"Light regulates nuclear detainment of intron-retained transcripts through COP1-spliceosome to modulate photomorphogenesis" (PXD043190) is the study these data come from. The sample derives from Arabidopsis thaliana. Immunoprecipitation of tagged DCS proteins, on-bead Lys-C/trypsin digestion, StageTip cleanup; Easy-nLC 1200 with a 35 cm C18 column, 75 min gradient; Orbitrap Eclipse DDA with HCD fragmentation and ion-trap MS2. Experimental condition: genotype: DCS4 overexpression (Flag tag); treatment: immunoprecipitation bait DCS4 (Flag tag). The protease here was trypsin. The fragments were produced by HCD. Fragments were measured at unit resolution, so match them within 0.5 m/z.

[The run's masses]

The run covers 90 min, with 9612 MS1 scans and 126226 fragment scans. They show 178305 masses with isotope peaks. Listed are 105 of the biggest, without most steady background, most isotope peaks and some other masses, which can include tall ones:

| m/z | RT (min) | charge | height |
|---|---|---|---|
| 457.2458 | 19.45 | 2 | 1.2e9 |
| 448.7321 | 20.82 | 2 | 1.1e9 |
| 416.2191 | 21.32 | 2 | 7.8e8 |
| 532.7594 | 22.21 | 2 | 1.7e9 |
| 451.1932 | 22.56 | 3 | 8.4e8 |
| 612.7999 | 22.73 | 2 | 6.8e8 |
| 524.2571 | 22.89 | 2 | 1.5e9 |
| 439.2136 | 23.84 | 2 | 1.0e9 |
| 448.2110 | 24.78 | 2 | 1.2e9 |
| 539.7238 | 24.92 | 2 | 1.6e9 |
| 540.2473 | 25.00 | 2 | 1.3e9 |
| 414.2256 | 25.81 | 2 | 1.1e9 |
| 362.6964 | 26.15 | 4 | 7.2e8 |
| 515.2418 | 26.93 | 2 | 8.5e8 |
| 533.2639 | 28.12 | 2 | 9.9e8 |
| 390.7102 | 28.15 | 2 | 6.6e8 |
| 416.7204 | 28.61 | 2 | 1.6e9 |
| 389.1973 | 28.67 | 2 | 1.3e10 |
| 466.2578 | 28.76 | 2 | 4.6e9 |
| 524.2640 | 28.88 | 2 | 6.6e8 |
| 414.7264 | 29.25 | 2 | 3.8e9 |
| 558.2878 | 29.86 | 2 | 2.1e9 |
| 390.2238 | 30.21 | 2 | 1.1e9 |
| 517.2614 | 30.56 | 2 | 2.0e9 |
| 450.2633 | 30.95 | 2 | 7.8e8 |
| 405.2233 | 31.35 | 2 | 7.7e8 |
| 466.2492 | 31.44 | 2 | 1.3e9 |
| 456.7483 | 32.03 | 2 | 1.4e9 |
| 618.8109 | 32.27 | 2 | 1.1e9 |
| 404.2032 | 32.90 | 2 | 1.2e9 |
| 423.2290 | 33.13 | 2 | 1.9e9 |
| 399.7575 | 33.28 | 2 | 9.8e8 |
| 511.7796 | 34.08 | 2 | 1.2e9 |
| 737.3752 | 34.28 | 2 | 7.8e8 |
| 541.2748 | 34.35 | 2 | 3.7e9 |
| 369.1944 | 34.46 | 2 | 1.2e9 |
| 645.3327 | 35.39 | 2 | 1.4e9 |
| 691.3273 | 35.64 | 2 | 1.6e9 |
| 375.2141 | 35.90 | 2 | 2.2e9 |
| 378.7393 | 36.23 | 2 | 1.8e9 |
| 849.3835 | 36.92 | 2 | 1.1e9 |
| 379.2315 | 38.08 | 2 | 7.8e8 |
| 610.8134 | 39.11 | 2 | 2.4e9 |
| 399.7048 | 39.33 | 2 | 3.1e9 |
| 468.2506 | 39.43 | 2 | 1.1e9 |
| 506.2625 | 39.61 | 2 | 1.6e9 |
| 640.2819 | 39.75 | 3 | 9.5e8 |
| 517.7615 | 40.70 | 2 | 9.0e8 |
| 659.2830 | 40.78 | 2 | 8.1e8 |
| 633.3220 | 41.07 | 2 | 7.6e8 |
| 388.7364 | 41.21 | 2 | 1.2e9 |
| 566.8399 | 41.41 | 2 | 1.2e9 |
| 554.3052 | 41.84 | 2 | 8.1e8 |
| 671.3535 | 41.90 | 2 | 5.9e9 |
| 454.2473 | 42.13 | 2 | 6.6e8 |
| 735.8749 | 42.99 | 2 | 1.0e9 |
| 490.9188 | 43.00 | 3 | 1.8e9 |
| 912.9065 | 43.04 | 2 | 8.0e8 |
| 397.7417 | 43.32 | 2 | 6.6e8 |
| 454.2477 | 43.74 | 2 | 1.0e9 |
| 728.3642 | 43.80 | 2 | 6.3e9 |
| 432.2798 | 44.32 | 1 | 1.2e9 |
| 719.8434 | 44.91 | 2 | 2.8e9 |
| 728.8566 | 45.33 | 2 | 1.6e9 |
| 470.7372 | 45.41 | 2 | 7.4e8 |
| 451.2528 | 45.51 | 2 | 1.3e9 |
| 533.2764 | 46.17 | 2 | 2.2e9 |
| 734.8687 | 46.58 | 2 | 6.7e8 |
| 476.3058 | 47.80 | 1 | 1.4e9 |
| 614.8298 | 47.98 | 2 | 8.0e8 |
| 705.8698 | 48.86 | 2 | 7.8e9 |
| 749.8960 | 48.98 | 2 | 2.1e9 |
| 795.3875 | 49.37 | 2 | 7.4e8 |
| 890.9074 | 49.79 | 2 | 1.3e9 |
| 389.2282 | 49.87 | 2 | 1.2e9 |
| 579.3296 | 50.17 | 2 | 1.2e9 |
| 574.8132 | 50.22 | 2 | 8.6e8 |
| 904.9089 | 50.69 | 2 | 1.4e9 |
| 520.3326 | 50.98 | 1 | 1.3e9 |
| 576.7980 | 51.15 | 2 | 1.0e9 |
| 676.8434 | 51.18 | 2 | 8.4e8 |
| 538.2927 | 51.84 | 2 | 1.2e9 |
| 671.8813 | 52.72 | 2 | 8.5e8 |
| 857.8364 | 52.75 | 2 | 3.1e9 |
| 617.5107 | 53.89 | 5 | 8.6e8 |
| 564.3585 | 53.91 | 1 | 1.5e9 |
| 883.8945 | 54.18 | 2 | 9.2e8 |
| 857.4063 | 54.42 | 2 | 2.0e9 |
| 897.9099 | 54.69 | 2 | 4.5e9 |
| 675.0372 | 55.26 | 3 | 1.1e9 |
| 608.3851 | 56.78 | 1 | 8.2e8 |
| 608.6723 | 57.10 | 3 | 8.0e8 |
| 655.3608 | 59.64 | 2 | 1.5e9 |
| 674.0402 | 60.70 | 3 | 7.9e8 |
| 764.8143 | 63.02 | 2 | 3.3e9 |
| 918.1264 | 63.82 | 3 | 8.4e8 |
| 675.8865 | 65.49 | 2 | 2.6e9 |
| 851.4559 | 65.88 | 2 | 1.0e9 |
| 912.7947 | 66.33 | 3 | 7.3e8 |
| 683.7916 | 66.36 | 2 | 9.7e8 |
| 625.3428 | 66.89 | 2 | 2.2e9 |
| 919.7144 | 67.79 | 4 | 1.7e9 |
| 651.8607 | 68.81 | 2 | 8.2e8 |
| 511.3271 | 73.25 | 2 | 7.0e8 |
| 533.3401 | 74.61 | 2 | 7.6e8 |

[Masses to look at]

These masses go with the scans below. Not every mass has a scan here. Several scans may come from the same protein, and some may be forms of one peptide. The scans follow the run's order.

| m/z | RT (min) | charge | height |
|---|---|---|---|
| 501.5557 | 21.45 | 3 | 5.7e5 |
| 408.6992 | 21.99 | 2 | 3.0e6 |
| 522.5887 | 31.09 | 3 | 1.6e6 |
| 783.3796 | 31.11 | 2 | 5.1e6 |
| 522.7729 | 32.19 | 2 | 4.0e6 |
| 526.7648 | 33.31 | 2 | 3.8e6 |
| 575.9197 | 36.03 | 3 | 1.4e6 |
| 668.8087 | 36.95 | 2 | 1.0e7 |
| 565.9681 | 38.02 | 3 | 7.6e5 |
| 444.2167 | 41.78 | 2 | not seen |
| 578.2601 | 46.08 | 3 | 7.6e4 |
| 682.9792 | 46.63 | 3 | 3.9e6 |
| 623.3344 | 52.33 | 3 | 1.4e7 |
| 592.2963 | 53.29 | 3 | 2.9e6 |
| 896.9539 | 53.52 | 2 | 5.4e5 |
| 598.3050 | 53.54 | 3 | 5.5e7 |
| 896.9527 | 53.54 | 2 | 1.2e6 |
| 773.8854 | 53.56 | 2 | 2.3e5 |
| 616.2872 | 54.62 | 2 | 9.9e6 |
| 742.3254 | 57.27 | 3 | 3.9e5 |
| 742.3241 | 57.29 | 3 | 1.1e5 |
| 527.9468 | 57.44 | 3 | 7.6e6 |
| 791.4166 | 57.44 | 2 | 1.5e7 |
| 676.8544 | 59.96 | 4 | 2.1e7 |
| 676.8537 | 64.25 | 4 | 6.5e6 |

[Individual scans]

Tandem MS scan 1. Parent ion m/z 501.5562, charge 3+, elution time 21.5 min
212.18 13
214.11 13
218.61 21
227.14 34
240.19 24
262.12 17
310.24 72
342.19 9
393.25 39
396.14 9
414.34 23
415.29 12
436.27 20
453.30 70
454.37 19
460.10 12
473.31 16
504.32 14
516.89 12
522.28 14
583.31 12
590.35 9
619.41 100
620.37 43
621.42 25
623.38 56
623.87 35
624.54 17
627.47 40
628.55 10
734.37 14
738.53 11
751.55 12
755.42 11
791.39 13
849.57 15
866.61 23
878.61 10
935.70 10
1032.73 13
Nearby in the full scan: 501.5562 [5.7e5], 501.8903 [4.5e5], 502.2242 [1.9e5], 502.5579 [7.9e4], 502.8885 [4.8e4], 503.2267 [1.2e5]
Peak annotations: 262.12 y2, 393.25 y3, 522.28 y4, 619.41 y5, 310.24 y5(2+), 734.37 y6, 791.39 y7, 396.14 y7(2+), 516.89 y10(2+), 623.38 y12(2+), 504.32 y4-18, 240.19 b2-18, 453.30 b4-18, 454.37 b4-18 13C, 620.37 y5 13C
Potential peptides:
- EQGRPGSGDPEMDK 99%

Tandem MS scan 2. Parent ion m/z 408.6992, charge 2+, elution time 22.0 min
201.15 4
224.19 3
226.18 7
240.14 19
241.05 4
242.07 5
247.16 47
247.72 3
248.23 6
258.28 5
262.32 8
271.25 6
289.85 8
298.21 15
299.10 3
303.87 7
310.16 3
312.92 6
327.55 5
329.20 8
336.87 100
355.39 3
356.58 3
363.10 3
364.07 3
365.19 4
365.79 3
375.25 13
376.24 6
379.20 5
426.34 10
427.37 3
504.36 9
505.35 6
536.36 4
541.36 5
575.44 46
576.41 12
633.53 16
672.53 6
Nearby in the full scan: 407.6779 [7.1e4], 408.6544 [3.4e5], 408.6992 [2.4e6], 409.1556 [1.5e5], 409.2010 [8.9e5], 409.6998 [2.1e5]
Peak annotations: 247.16 y2, 375.25 y3, 504.36 y4, 575.44 y5, 672.53 y6, 336.87 y6(2+), 242.07 b3, 224.19 b3-18, 576.41 y5 13C
Potential peptides:
- SGPAEKPM 99%

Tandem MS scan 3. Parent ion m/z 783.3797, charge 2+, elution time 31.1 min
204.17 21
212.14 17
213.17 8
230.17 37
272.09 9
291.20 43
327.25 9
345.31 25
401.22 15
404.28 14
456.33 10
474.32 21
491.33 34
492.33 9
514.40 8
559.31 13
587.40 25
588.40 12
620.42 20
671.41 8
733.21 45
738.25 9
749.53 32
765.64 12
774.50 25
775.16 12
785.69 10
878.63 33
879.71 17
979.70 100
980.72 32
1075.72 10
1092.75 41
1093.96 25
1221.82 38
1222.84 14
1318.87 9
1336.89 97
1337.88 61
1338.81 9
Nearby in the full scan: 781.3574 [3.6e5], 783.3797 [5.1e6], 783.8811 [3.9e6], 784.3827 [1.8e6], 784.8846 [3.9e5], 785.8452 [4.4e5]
Peak annotations: 204.17 y2, 291.20 y3, 404.28 y4, 491.33 y5, 620.42 y6, 749.53 y7, 878.63 y8, 979.70 y9, 1092.75 y10, 1221.82 y11, 1336.89 y12, 733.21 y13(2+), 230.17 b2, 345.31 b3, 474.32 b4, 587.40 b5, 1075.72 b9, 212.14 b2-18, 327.25 b3-18, 456.33 b4-18, 671.41 b6-17, 559.31 a5, 774.50 prec-18(2+), 492.33 y5 13C, 588.40 b5 13C, 879.71 y8 13C, 980.72 y9 13C, 1222.84 y11 13C, 1337.88 y12 13C
Potential peptides:
- TKDELTEEESLSGK 99%

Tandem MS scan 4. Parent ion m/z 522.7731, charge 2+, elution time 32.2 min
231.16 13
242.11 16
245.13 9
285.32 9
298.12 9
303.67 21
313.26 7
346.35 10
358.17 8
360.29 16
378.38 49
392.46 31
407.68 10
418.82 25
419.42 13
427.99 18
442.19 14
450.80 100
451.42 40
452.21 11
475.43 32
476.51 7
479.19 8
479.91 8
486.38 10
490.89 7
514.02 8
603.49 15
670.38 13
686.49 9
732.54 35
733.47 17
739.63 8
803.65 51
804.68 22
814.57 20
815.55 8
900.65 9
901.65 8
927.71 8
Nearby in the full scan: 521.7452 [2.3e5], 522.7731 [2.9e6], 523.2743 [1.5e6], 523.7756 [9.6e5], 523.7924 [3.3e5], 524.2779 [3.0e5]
Relative to scan 2, this peptide measures about 228.15 Da heavier. Recurring here: scan 2's b3. Moved by the same mass: scan 2's y2 to 475.43 (y4 here), y3 to 603.49 (y5 here), y4 to 732.54 (y6 here), y5 to 803.65 (y7 here), y6 to 900.65 (y8 here).
Peak annotations: 231.16 y2, 378.38 y3, 475.43 y4, 603.49 y5, 732.54 y6, 803.65 y7, 900.65 y8, 450.80 y8(2+), 242.11 b3, 313.26 b4, 442.19 b5, 814.57 b8, 927.71 b9, 360.29 y3-18, 285.32 a4, 514.02 prec-18(2+), 476.51 y4 13C, 733.47 y6 13C, 804.68 y7 13C, 815.55 b8 13C
Potential peptides:
- SGPAEKPM(ox)IV 99%

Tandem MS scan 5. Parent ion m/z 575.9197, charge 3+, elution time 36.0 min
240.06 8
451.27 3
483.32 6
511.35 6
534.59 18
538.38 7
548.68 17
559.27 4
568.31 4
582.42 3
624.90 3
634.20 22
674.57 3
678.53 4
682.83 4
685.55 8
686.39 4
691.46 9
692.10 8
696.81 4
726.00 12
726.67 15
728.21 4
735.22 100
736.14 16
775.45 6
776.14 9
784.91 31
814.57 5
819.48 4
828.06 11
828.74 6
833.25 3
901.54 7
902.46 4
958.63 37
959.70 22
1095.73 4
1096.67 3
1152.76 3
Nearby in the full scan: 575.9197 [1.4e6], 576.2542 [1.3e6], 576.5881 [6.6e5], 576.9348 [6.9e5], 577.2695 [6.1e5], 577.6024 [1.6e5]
Peak annotations: 538.38 y4, 685.55 y5, 814.57 y6, 901.54 y7, 958.63 y8, 1095.73 y9, 548.68 y9(2+), 1152.76 y10, 634.20 y11(2+), 691.46 y12(2+), 735.22 y13(2+), 828.06 y15(2+), 624.90 y11-18(2+), 726.00 y13-18(2+), 686.39 y5 13C, 902.46 y7 13C, 959.70 y8 13C, 1096.67 y9 13C
Potential peptides:
- ASVSDNGHGSEFSFER 99%

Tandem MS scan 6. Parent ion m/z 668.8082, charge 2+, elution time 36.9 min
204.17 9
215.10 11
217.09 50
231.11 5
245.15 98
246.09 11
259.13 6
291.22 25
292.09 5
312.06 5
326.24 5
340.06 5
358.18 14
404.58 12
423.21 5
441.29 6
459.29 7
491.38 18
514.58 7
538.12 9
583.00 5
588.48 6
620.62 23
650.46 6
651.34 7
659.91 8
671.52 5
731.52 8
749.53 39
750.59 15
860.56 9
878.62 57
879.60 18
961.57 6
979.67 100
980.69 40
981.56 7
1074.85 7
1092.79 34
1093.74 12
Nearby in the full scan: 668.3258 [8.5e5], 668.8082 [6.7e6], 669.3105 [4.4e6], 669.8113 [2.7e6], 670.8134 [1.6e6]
Compared with scan 3, the neutral mass is about 229.14 Da lighter. Shared peaks include scan 3's y3, y4, y5, y6, y7, y8, y9 and y10. Moved by the same mass: that scan's b4 to 245.15 (b2 here), b5 to 358.18 (b3 here).
Peak annotations: 204.17 y2, 291.22 y3, 404.58 y4, 491.38 y5, 620.62 y6, 749.53 y7, 878.62 y8, 979.67 y9, 1092.79 y10, 245.15 b2, 358.18 b3, 459.29 b4, 588.48 b5, 731.52 y7-18, 860.56 y8-18, 961.57 y9-18, 1074.85 y10-18, 538.12 y10-18(2+), 441.29 b4-18, 217.09 a2, 659.91 prec-18(2+), 750.59 y7 13C, 879.60 y8 13C, 980.69 y9 13C, 1093.74 y10 13C
Potential peptides:
- DELTEEESLSGK 99%

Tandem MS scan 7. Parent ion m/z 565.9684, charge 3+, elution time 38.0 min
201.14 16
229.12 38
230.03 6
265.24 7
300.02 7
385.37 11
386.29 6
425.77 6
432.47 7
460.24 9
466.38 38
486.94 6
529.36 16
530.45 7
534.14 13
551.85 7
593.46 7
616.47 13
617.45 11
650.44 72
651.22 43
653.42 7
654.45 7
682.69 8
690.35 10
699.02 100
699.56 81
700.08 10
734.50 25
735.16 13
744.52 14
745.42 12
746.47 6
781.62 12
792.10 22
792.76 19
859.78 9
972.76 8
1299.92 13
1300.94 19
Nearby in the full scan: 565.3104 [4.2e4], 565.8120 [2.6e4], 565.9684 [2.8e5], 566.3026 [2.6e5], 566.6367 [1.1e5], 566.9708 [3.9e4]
Peak annotations: 432.47 y4, 529.36 y5, 265.24 y5(2+), 616.47 y6, 744.52 y7, 859.78 y8, 972.76 y9, 486.94 y9(2+), 1299.92 y12, 650.44 y12(2+), 699.02 y13(2+), 734.50 y14(2+), 792.10 y15(2+), 229.12 b2, 201.14 a2, 466.38 y13(3+) or a5, 690.35 y13-18(2+) or y13-17(2+), 530.45 y5 13C
Potential peptides:
- LDAPPTEIDKSPGSIR 99%

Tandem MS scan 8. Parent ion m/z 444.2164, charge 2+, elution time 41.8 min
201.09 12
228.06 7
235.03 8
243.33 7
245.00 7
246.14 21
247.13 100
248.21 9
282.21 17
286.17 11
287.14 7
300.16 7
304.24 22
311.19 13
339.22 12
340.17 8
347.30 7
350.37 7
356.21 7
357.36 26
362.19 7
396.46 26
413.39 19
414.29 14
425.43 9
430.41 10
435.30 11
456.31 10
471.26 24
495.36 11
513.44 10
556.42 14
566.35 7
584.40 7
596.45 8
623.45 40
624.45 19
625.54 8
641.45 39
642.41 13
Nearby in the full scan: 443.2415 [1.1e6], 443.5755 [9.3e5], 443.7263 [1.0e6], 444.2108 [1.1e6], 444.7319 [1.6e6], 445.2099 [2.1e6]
Peak annotations: 304.24 y3, 513.44 b4, 584.40 b5, 286.17 y3-18, 357.36 y4-18, 495.36 b4-18, 566.35 b5-18, 623.45 b6-18, 247.13 y2 or b2, 641.45 y6 or b6, 435.30 prec-18(2+), 624.45 b6-18 13C
Potential peptides:
- VFEHAGDL 95%

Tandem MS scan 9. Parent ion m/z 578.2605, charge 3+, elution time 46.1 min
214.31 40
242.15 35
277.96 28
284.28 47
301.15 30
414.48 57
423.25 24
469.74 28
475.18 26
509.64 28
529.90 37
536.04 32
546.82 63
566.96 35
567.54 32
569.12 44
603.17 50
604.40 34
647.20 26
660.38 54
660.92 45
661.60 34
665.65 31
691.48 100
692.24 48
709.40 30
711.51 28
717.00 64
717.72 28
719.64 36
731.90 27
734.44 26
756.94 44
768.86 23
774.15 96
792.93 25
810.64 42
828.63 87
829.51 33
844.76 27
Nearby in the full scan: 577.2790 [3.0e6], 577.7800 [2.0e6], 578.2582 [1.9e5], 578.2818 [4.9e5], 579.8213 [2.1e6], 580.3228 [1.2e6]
Peak annotations: 475.18 y4, 691.48 y6, 828.63 y7, 603.17 y10(2+), 660.38 y11(2+), 717.00 y12(2+), 774.15 y13(2+), 301.15 b2, 414.48 b3, 829.51 y7 13C
Potential peptides:
- WNLDFTQHSEQGDR 99%

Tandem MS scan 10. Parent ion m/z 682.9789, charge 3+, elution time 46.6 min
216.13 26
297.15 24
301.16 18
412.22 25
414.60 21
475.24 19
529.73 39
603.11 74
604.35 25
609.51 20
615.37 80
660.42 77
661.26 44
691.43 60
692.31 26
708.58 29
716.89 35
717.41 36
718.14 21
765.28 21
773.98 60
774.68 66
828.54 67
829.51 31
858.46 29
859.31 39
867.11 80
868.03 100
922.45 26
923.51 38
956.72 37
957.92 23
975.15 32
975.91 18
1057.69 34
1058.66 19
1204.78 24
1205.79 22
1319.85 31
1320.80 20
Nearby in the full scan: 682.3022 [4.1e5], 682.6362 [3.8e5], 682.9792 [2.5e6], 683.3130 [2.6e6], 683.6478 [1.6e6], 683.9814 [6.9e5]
Against scan 9, this peptide measures about 314.16 Da heavier. The peaks in common include scan 9's y4, y6, y7, y10(2+), y11(2+), y12(2+) and y13(2+). Shifted by that mass: that scan's b2 to 615.37 (b5 here).
Peak annotations: 475.24 y4, 691.43 y6, 828.54 y7, 956.72 y8, 1057.69 y9, 529.73 y9(2+), 1204.78 y10, 603.11 y10(2+), 1319.85 y11, 660.42 y11(2+), 716.89 y12(2+), 773.98 y13(2+), 867.11 y14(2+), 615.37 b5, 765.28 y13-18(2+), 692.31 y6 13C, 829.51 y7 13C, 1058.66 y9 13C, 1205.79 y10 13C, 1320.80 y11 13C
Potential peptides:
- VSQWNLDFTQHSEQGDR 99%

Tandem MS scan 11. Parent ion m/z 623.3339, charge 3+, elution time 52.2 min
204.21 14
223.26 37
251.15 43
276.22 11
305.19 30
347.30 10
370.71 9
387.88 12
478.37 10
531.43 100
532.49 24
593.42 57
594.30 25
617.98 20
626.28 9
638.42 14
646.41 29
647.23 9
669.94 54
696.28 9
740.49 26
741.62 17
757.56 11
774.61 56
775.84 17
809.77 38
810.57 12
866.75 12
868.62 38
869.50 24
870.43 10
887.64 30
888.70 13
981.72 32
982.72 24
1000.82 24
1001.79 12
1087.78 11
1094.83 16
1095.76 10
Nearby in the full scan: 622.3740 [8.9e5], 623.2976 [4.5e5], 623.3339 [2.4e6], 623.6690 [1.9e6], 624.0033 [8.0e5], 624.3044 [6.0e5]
Peak annotations: 204.21 y2, 305.19 y3, 531.43 y5, 646.41 y6, 774.61 y7, 387.88 y7(2+), 887.64 y8, 1000.82 y9, 638.42 y11(2+), 696.28 y12(2+), 809.77 y14(2+), 251.15 b2, 478.37 b4, 593.42 b5, 740.49 b6, 868.62 b7, 981.72 b8, 1094.83 b9, 757.56 y7-17, 347.30 b3-18, 223.26 a2, 532.49 y5 13C, 594.30 b5 13C, 647.23 y6 13C, 869.50 b7 13C, 888.70 y8 13C, 982.72 b8 13C, 1001.79 y9 13C, 1095.76 b9 13C
Potential peptides:
- HLNLDFQLIKDPETGK 99%

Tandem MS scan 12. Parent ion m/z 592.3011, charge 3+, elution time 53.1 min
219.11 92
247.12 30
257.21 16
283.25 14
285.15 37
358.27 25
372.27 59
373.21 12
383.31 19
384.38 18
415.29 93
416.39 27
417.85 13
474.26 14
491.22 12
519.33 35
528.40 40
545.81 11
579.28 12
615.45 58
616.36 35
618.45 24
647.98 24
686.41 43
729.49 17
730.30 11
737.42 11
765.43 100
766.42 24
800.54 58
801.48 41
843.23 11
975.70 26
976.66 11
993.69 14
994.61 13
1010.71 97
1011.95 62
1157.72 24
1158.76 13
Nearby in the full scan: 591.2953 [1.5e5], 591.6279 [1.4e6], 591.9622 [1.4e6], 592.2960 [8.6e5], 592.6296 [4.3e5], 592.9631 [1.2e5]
Peak annotations: 358.27 y4, 415.29 y5, 528.40 y6, 615.45 y7, 686.41 y8, 800.54 y9, 1010.71 y11, 1157.72 y12, 579.28 y12(2+), 647.98 y13(2+), 247.12 b2, 618.45 b5, 383.31 b6(2+), 975.70 b8, 283.25 y3-18, 416.39 y5 13C, 976.66 b8 13C, 1158.76 y12 13C
Potential peptides:
- FVYAHFPINASIGGD(-h2o)GK 85%

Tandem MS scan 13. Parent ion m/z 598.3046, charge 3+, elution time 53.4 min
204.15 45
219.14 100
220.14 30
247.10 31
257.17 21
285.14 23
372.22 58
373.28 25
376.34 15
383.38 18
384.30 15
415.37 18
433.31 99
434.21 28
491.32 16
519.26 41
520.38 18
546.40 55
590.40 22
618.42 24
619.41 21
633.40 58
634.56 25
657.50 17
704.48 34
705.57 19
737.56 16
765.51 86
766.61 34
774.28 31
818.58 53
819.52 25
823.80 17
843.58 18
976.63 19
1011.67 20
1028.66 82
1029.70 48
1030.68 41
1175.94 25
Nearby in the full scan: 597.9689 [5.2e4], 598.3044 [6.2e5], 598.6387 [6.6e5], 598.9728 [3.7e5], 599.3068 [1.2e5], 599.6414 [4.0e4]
Relative to scan 12, the neutral mass is about 18.01 Da heavier. Shared peaks include that scan's b5 and b6(2+). Shifted by that mass: that scan's y4 to 376.34, y5 to 433.31, y6 to 546.40, y7 to 633.40, y8 to 704.48.
Peak annotations: 204.15 y2, 376.34 y4, 433.31 y5, 546.40 y6, 633.40 y7, 704.48 y8, 818.58 y9, 1028.66 y11, 774.28 y15(2+), 618.42 b5, 765.51 b6, 383.38 b6(2+), 415.37 y5-18, 1011.67 y11-17, 219.14 a2, 590.40 a5, 823.80 y16(2+) or b16(2+), 434.21 y5 13C, 634.56 y7 13C, 705.57 y8 13C, 766.61 b6 13C, 819.52 y9 13C, 1029.70 y11 13C
Potential peptides:
- FVYAHFPINASIGGDGK 99%

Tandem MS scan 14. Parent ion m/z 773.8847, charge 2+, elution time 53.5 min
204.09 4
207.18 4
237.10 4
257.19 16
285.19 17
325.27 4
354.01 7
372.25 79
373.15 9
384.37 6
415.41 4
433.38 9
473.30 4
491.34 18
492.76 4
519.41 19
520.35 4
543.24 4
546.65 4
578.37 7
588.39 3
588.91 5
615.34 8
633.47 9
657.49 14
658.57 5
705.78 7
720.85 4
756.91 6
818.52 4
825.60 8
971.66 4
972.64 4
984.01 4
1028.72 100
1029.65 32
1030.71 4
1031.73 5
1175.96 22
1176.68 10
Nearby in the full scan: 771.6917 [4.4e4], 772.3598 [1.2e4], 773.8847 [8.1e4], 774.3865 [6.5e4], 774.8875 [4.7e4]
Against scan 13, the neutral mass is about 246.14 Da lighter. The two peak together, so the shorter may have broken off the longer in the ion source. Recurring here: that scan's y5, y7, y9 and y11. Moved by the same mass: that scan's b5 to 372.25 (b3 here), b6 to 519.41 (b4 here).
Peak annotations: 433.38 y5, 633.47 y7, 818.52 y9, 1028.72 y11, 372.25 b3, 519.41 b4, 415.41 y5-18, 825.60 b7-18, 207.18 a2, 491.34 a4, 373.15 b3 13C, 520.35 b4 13C, 1029.65 y11 13C
Potential peptides:
- YAHFPINASIGGDGK 99%

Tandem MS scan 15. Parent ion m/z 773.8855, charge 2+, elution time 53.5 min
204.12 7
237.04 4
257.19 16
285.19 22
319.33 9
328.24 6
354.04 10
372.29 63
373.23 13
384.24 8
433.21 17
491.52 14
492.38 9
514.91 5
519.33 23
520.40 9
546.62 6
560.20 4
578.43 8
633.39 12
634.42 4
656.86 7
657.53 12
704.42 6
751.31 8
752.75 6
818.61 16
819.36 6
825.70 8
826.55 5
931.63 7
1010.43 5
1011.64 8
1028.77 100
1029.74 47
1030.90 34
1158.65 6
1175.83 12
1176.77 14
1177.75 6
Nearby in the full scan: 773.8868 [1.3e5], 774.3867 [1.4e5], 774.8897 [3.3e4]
Same precursor as scan 14 and at about the same time. The peaks in common include scan 14's b3, b4, y5, y7, y9 and y11.
Peak annotations: 204.12 y2, 319.33 y3, 433.21 y5, 546.62 y6, 633.39 y7, 704.42 y8, 818.61 y9, 931.63 y10, 1028.77 y11, 514.91 y11(2+), 1175.83 y12, 656.86 y13(2+), 372.29 b3, 519.33 b4, 1011.64 y11-17, 1158.65 y12-17, 825.70 b7-18, 491.52 a4, 373.23 b3 13C, 520.40 b4 13C, 634.42 y7 13C, 1029.74 y11 13C
Potential peptides:
- YAHFPINASIGGDGK 99%

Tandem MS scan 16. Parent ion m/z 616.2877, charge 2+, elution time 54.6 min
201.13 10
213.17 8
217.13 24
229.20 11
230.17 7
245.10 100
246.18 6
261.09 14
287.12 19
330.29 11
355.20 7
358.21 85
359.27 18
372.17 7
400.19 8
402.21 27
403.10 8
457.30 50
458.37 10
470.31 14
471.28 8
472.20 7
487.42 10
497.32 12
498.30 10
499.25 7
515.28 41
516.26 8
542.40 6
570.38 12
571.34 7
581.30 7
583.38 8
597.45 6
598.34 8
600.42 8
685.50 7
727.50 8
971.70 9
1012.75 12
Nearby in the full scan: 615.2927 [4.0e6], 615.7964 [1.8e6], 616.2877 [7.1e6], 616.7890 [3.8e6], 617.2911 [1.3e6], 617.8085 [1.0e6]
Peak annotations: 261.09 y2, 245.10 b2, 358.21 b3, 457.30 b4, 570.38 b5, 685.50 b6, 217.13 a2, 330.29 a3, 542.40 a5, 359.27 b3 13C, 458.37 b4 13C
Potential peptides:
- DEIVLDGNDIE 99%

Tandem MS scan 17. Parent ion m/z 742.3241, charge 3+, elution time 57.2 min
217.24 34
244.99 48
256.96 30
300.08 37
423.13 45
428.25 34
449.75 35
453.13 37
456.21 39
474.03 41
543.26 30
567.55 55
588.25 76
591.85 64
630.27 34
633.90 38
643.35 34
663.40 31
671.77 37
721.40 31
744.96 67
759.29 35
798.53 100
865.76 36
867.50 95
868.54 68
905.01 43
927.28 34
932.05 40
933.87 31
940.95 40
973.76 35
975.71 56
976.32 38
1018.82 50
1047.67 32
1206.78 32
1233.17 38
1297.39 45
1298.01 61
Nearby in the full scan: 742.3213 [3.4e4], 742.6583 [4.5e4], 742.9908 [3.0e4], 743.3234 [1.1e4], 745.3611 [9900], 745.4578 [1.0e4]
Peak annotations: 867.50 y7, 543.26 y9(2+), 591.85 y10(2+), 244.99 b2, 474.03 b5, 588.25 b7, 759.29 b10, 456.21 b12-18(2+) or b5-18, 868.54 y7 13C
Potential peptides:
- DETGAGGGGGGIGGPAM(ox)FDADIMR 70%
- DETGAGGGGGGIGGPAMFDADIM(ox)R 20%

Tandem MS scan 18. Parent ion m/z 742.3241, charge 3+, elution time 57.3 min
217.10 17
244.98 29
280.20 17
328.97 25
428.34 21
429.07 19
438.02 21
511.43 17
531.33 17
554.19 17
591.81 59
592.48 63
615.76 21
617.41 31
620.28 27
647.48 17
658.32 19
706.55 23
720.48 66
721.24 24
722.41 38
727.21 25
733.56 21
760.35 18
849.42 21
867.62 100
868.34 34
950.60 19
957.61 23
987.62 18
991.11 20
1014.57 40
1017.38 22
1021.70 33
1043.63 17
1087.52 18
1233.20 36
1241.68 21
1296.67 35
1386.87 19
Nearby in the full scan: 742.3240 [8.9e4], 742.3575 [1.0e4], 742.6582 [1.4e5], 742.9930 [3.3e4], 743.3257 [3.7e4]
Peak annotations: 720.48 y6, 867.62 y7, 1014.57 y8, 591.81 y10(2+), 1296.67 y12, 991.11 y22(2+), 531.33 b6, 1043.63 b14, 849.42 y7-18, 217.10 a2
Potential peptides:
- DETGAGGGGGGIGGPAM(ox)FDADIMR 90%

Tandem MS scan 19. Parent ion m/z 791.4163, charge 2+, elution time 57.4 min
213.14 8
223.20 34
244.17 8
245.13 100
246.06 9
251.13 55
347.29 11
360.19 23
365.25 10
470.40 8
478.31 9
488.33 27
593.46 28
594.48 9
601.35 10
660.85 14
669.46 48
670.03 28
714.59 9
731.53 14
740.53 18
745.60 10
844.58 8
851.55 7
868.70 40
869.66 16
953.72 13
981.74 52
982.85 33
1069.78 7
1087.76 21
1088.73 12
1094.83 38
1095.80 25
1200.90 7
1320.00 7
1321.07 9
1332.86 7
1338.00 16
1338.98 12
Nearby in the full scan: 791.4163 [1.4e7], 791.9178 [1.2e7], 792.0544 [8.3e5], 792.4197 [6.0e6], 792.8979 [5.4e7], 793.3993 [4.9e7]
Relative to scan 11, this peptide measures about 286.16 Da lighter. Shared peaks include scan 11's b2, b4, b5, b6, b7, b8 and b9. Shifted by that mass: scan 11's y5 to 245.13 (y2 here), y6 to 360.19 (y3 here), y7 to 488.33 (y4 here), y8 to 601.35 (y5 here), y9 to 714.59 (y6 here).
Peak annotations: 245.13 y2, 360.19 y3, 488.33 y4, 601.35 y5, 714.59 y6, 251.13 b2, 365.25 b3, 478.31 b4, 593.46 b5, 740.53 b6, 868.70 b7, 981.74 b8, 1094.83 b9, 1338.00 b11, 669.46 b11(2+), 470.40 y4-18, 1087.76 y9-17, 1200.90 y10-17, 347.29 b3-18, 851.55 b7-17, 1320.00 b11-18, 223.20 a2, 953.72 a8, 594.48 b5 13C, 869.66 b7 13C, 982.85 b8 13C, 1088.73 y9-17 13C, 1095.80 b9 13C, 1338.98 b11 13C
Potential peptides:
- HLNLDFQLIKDPE 99%

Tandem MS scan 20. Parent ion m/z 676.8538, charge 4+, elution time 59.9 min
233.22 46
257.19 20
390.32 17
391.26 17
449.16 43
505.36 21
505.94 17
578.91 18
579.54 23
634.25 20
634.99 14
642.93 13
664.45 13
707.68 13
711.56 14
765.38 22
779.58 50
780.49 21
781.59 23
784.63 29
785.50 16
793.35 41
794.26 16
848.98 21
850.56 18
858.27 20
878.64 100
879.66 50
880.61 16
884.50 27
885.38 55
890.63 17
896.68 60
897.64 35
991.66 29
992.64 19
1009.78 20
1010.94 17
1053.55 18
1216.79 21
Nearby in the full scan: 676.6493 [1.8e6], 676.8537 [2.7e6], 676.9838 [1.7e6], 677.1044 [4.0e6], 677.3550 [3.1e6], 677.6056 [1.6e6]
Peak annotations: 579.54 y4, 765.38 y5, 878.64 y6, 991.66 y7, 850.56 b7, 879.66 y6 13C, 992.64 y7 13C
Potential peptides:
- WQAYGMLKYILSSGDLLWEFKR 35%

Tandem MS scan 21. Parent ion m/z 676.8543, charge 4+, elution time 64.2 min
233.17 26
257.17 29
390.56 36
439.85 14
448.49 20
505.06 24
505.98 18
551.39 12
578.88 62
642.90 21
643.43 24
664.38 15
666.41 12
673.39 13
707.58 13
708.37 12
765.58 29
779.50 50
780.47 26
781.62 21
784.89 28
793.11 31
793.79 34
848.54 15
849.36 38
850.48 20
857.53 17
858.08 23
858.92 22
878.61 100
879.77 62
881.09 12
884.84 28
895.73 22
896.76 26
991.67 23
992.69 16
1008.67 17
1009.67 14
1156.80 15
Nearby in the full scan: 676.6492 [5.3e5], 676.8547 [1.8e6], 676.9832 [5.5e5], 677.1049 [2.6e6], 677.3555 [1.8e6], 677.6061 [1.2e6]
Peak annotations: no ion series assigned
Potential peptides: no peptide assigned

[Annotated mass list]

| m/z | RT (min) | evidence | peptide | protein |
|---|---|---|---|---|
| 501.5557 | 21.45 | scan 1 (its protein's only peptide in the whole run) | EQGRPGSGDPEMDK | tRNA pseudouridine(55) synthase (Q9LY83) (rests on one peptide) |
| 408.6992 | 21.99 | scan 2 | SGPAEKPM | HSP70-3 |
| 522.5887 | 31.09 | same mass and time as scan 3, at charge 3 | TKDELTEEESLSGK | PIP2-6 |
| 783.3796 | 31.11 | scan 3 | TKDELTEEESLSGK | PIP2-6 |
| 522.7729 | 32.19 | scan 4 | SGPAEKPM(ox)IV | HSP70-3 |
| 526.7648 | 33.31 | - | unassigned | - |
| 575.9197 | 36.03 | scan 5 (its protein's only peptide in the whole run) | ASVSDNGHGSEFSFER | PVA11 (rests on one peptide) |
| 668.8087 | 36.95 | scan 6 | DELTEEESLSGK | PIP2-6 |
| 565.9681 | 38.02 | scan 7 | LDAPPTEIDKSPGSIR | Serine-threonine kinase receptor-associated protein (A0A384KUR2) |
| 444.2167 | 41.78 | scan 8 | VFEHAGDL | At1g31730 |
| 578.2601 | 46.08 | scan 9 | WNLDFTQHSEQGDR | DHS2 |
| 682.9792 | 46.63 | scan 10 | VSQWNLDFTQHSEQGDR | DHS2 |
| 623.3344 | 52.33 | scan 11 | HLNLDFQLIKDPETGK | RPL9B |
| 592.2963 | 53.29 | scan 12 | FVYAHFPINASIGGD(-h2o)GK | RPL9B |
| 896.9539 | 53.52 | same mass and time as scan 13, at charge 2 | FVYAHFPINASIGGDGK | RPL9B |
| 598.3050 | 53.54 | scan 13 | FVYAHFPINASIGGDGK | RPL9B |
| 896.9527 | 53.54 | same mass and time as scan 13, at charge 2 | FVYAHFPINASIGGDGK | RPL9B |
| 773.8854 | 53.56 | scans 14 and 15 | YAHFPINASIGGDGK | RPL9B |
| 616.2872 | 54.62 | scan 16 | DEIVLDGNDIE | RPL9B |
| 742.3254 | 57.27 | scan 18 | DETGAGGGGGGIGGPAM(ox)FDADIMR | At3g15680 (Q9LW11) |
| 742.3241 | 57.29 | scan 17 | DETGAGGGGGGIGGPAM(ox)FDADIMR (site uncertain) | At3g15680 (Q9LW11) |
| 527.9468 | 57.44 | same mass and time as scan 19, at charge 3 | HLNLDFQLIKDPE | RPL9B |
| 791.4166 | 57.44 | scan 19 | HLNLDFQLIKDPE | RPL9B |
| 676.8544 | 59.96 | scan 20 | WQAYGMLKYILSSGDLLWEFKR (only a guess) | - |
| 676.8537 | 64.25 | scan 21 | unassigned | - |

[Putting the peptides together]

- Scans 2 and 4: 2 peptides of Heat shock 70 kDa protein 3 (HSP70-3, O65719). These scans cover residues 99-108 of its 649 residues.
- Scans 3 and 6: 2 peptides of Probable aquaporin PIP2-6 (PIP2-6, Q9ZV07). These scans cover residues 2-15 of its 289 residues.
- Scans 9 and 10: 2 peptides of Phospho-2-dehydro-3-deoxyheptonate aldolase 2, chloroplastic (DHS2, Q00218). These scans cover residues 229-245 of its 507 residues.
- Scans 11, 12, 13, 14, 15, 16 and 19: 5 peptides of Large ribosomal subunit protein uL6z/uL6y (RPL9B, P49209). These scans cover residues 40-55, 97-113 and 145-155 of its 194 residues.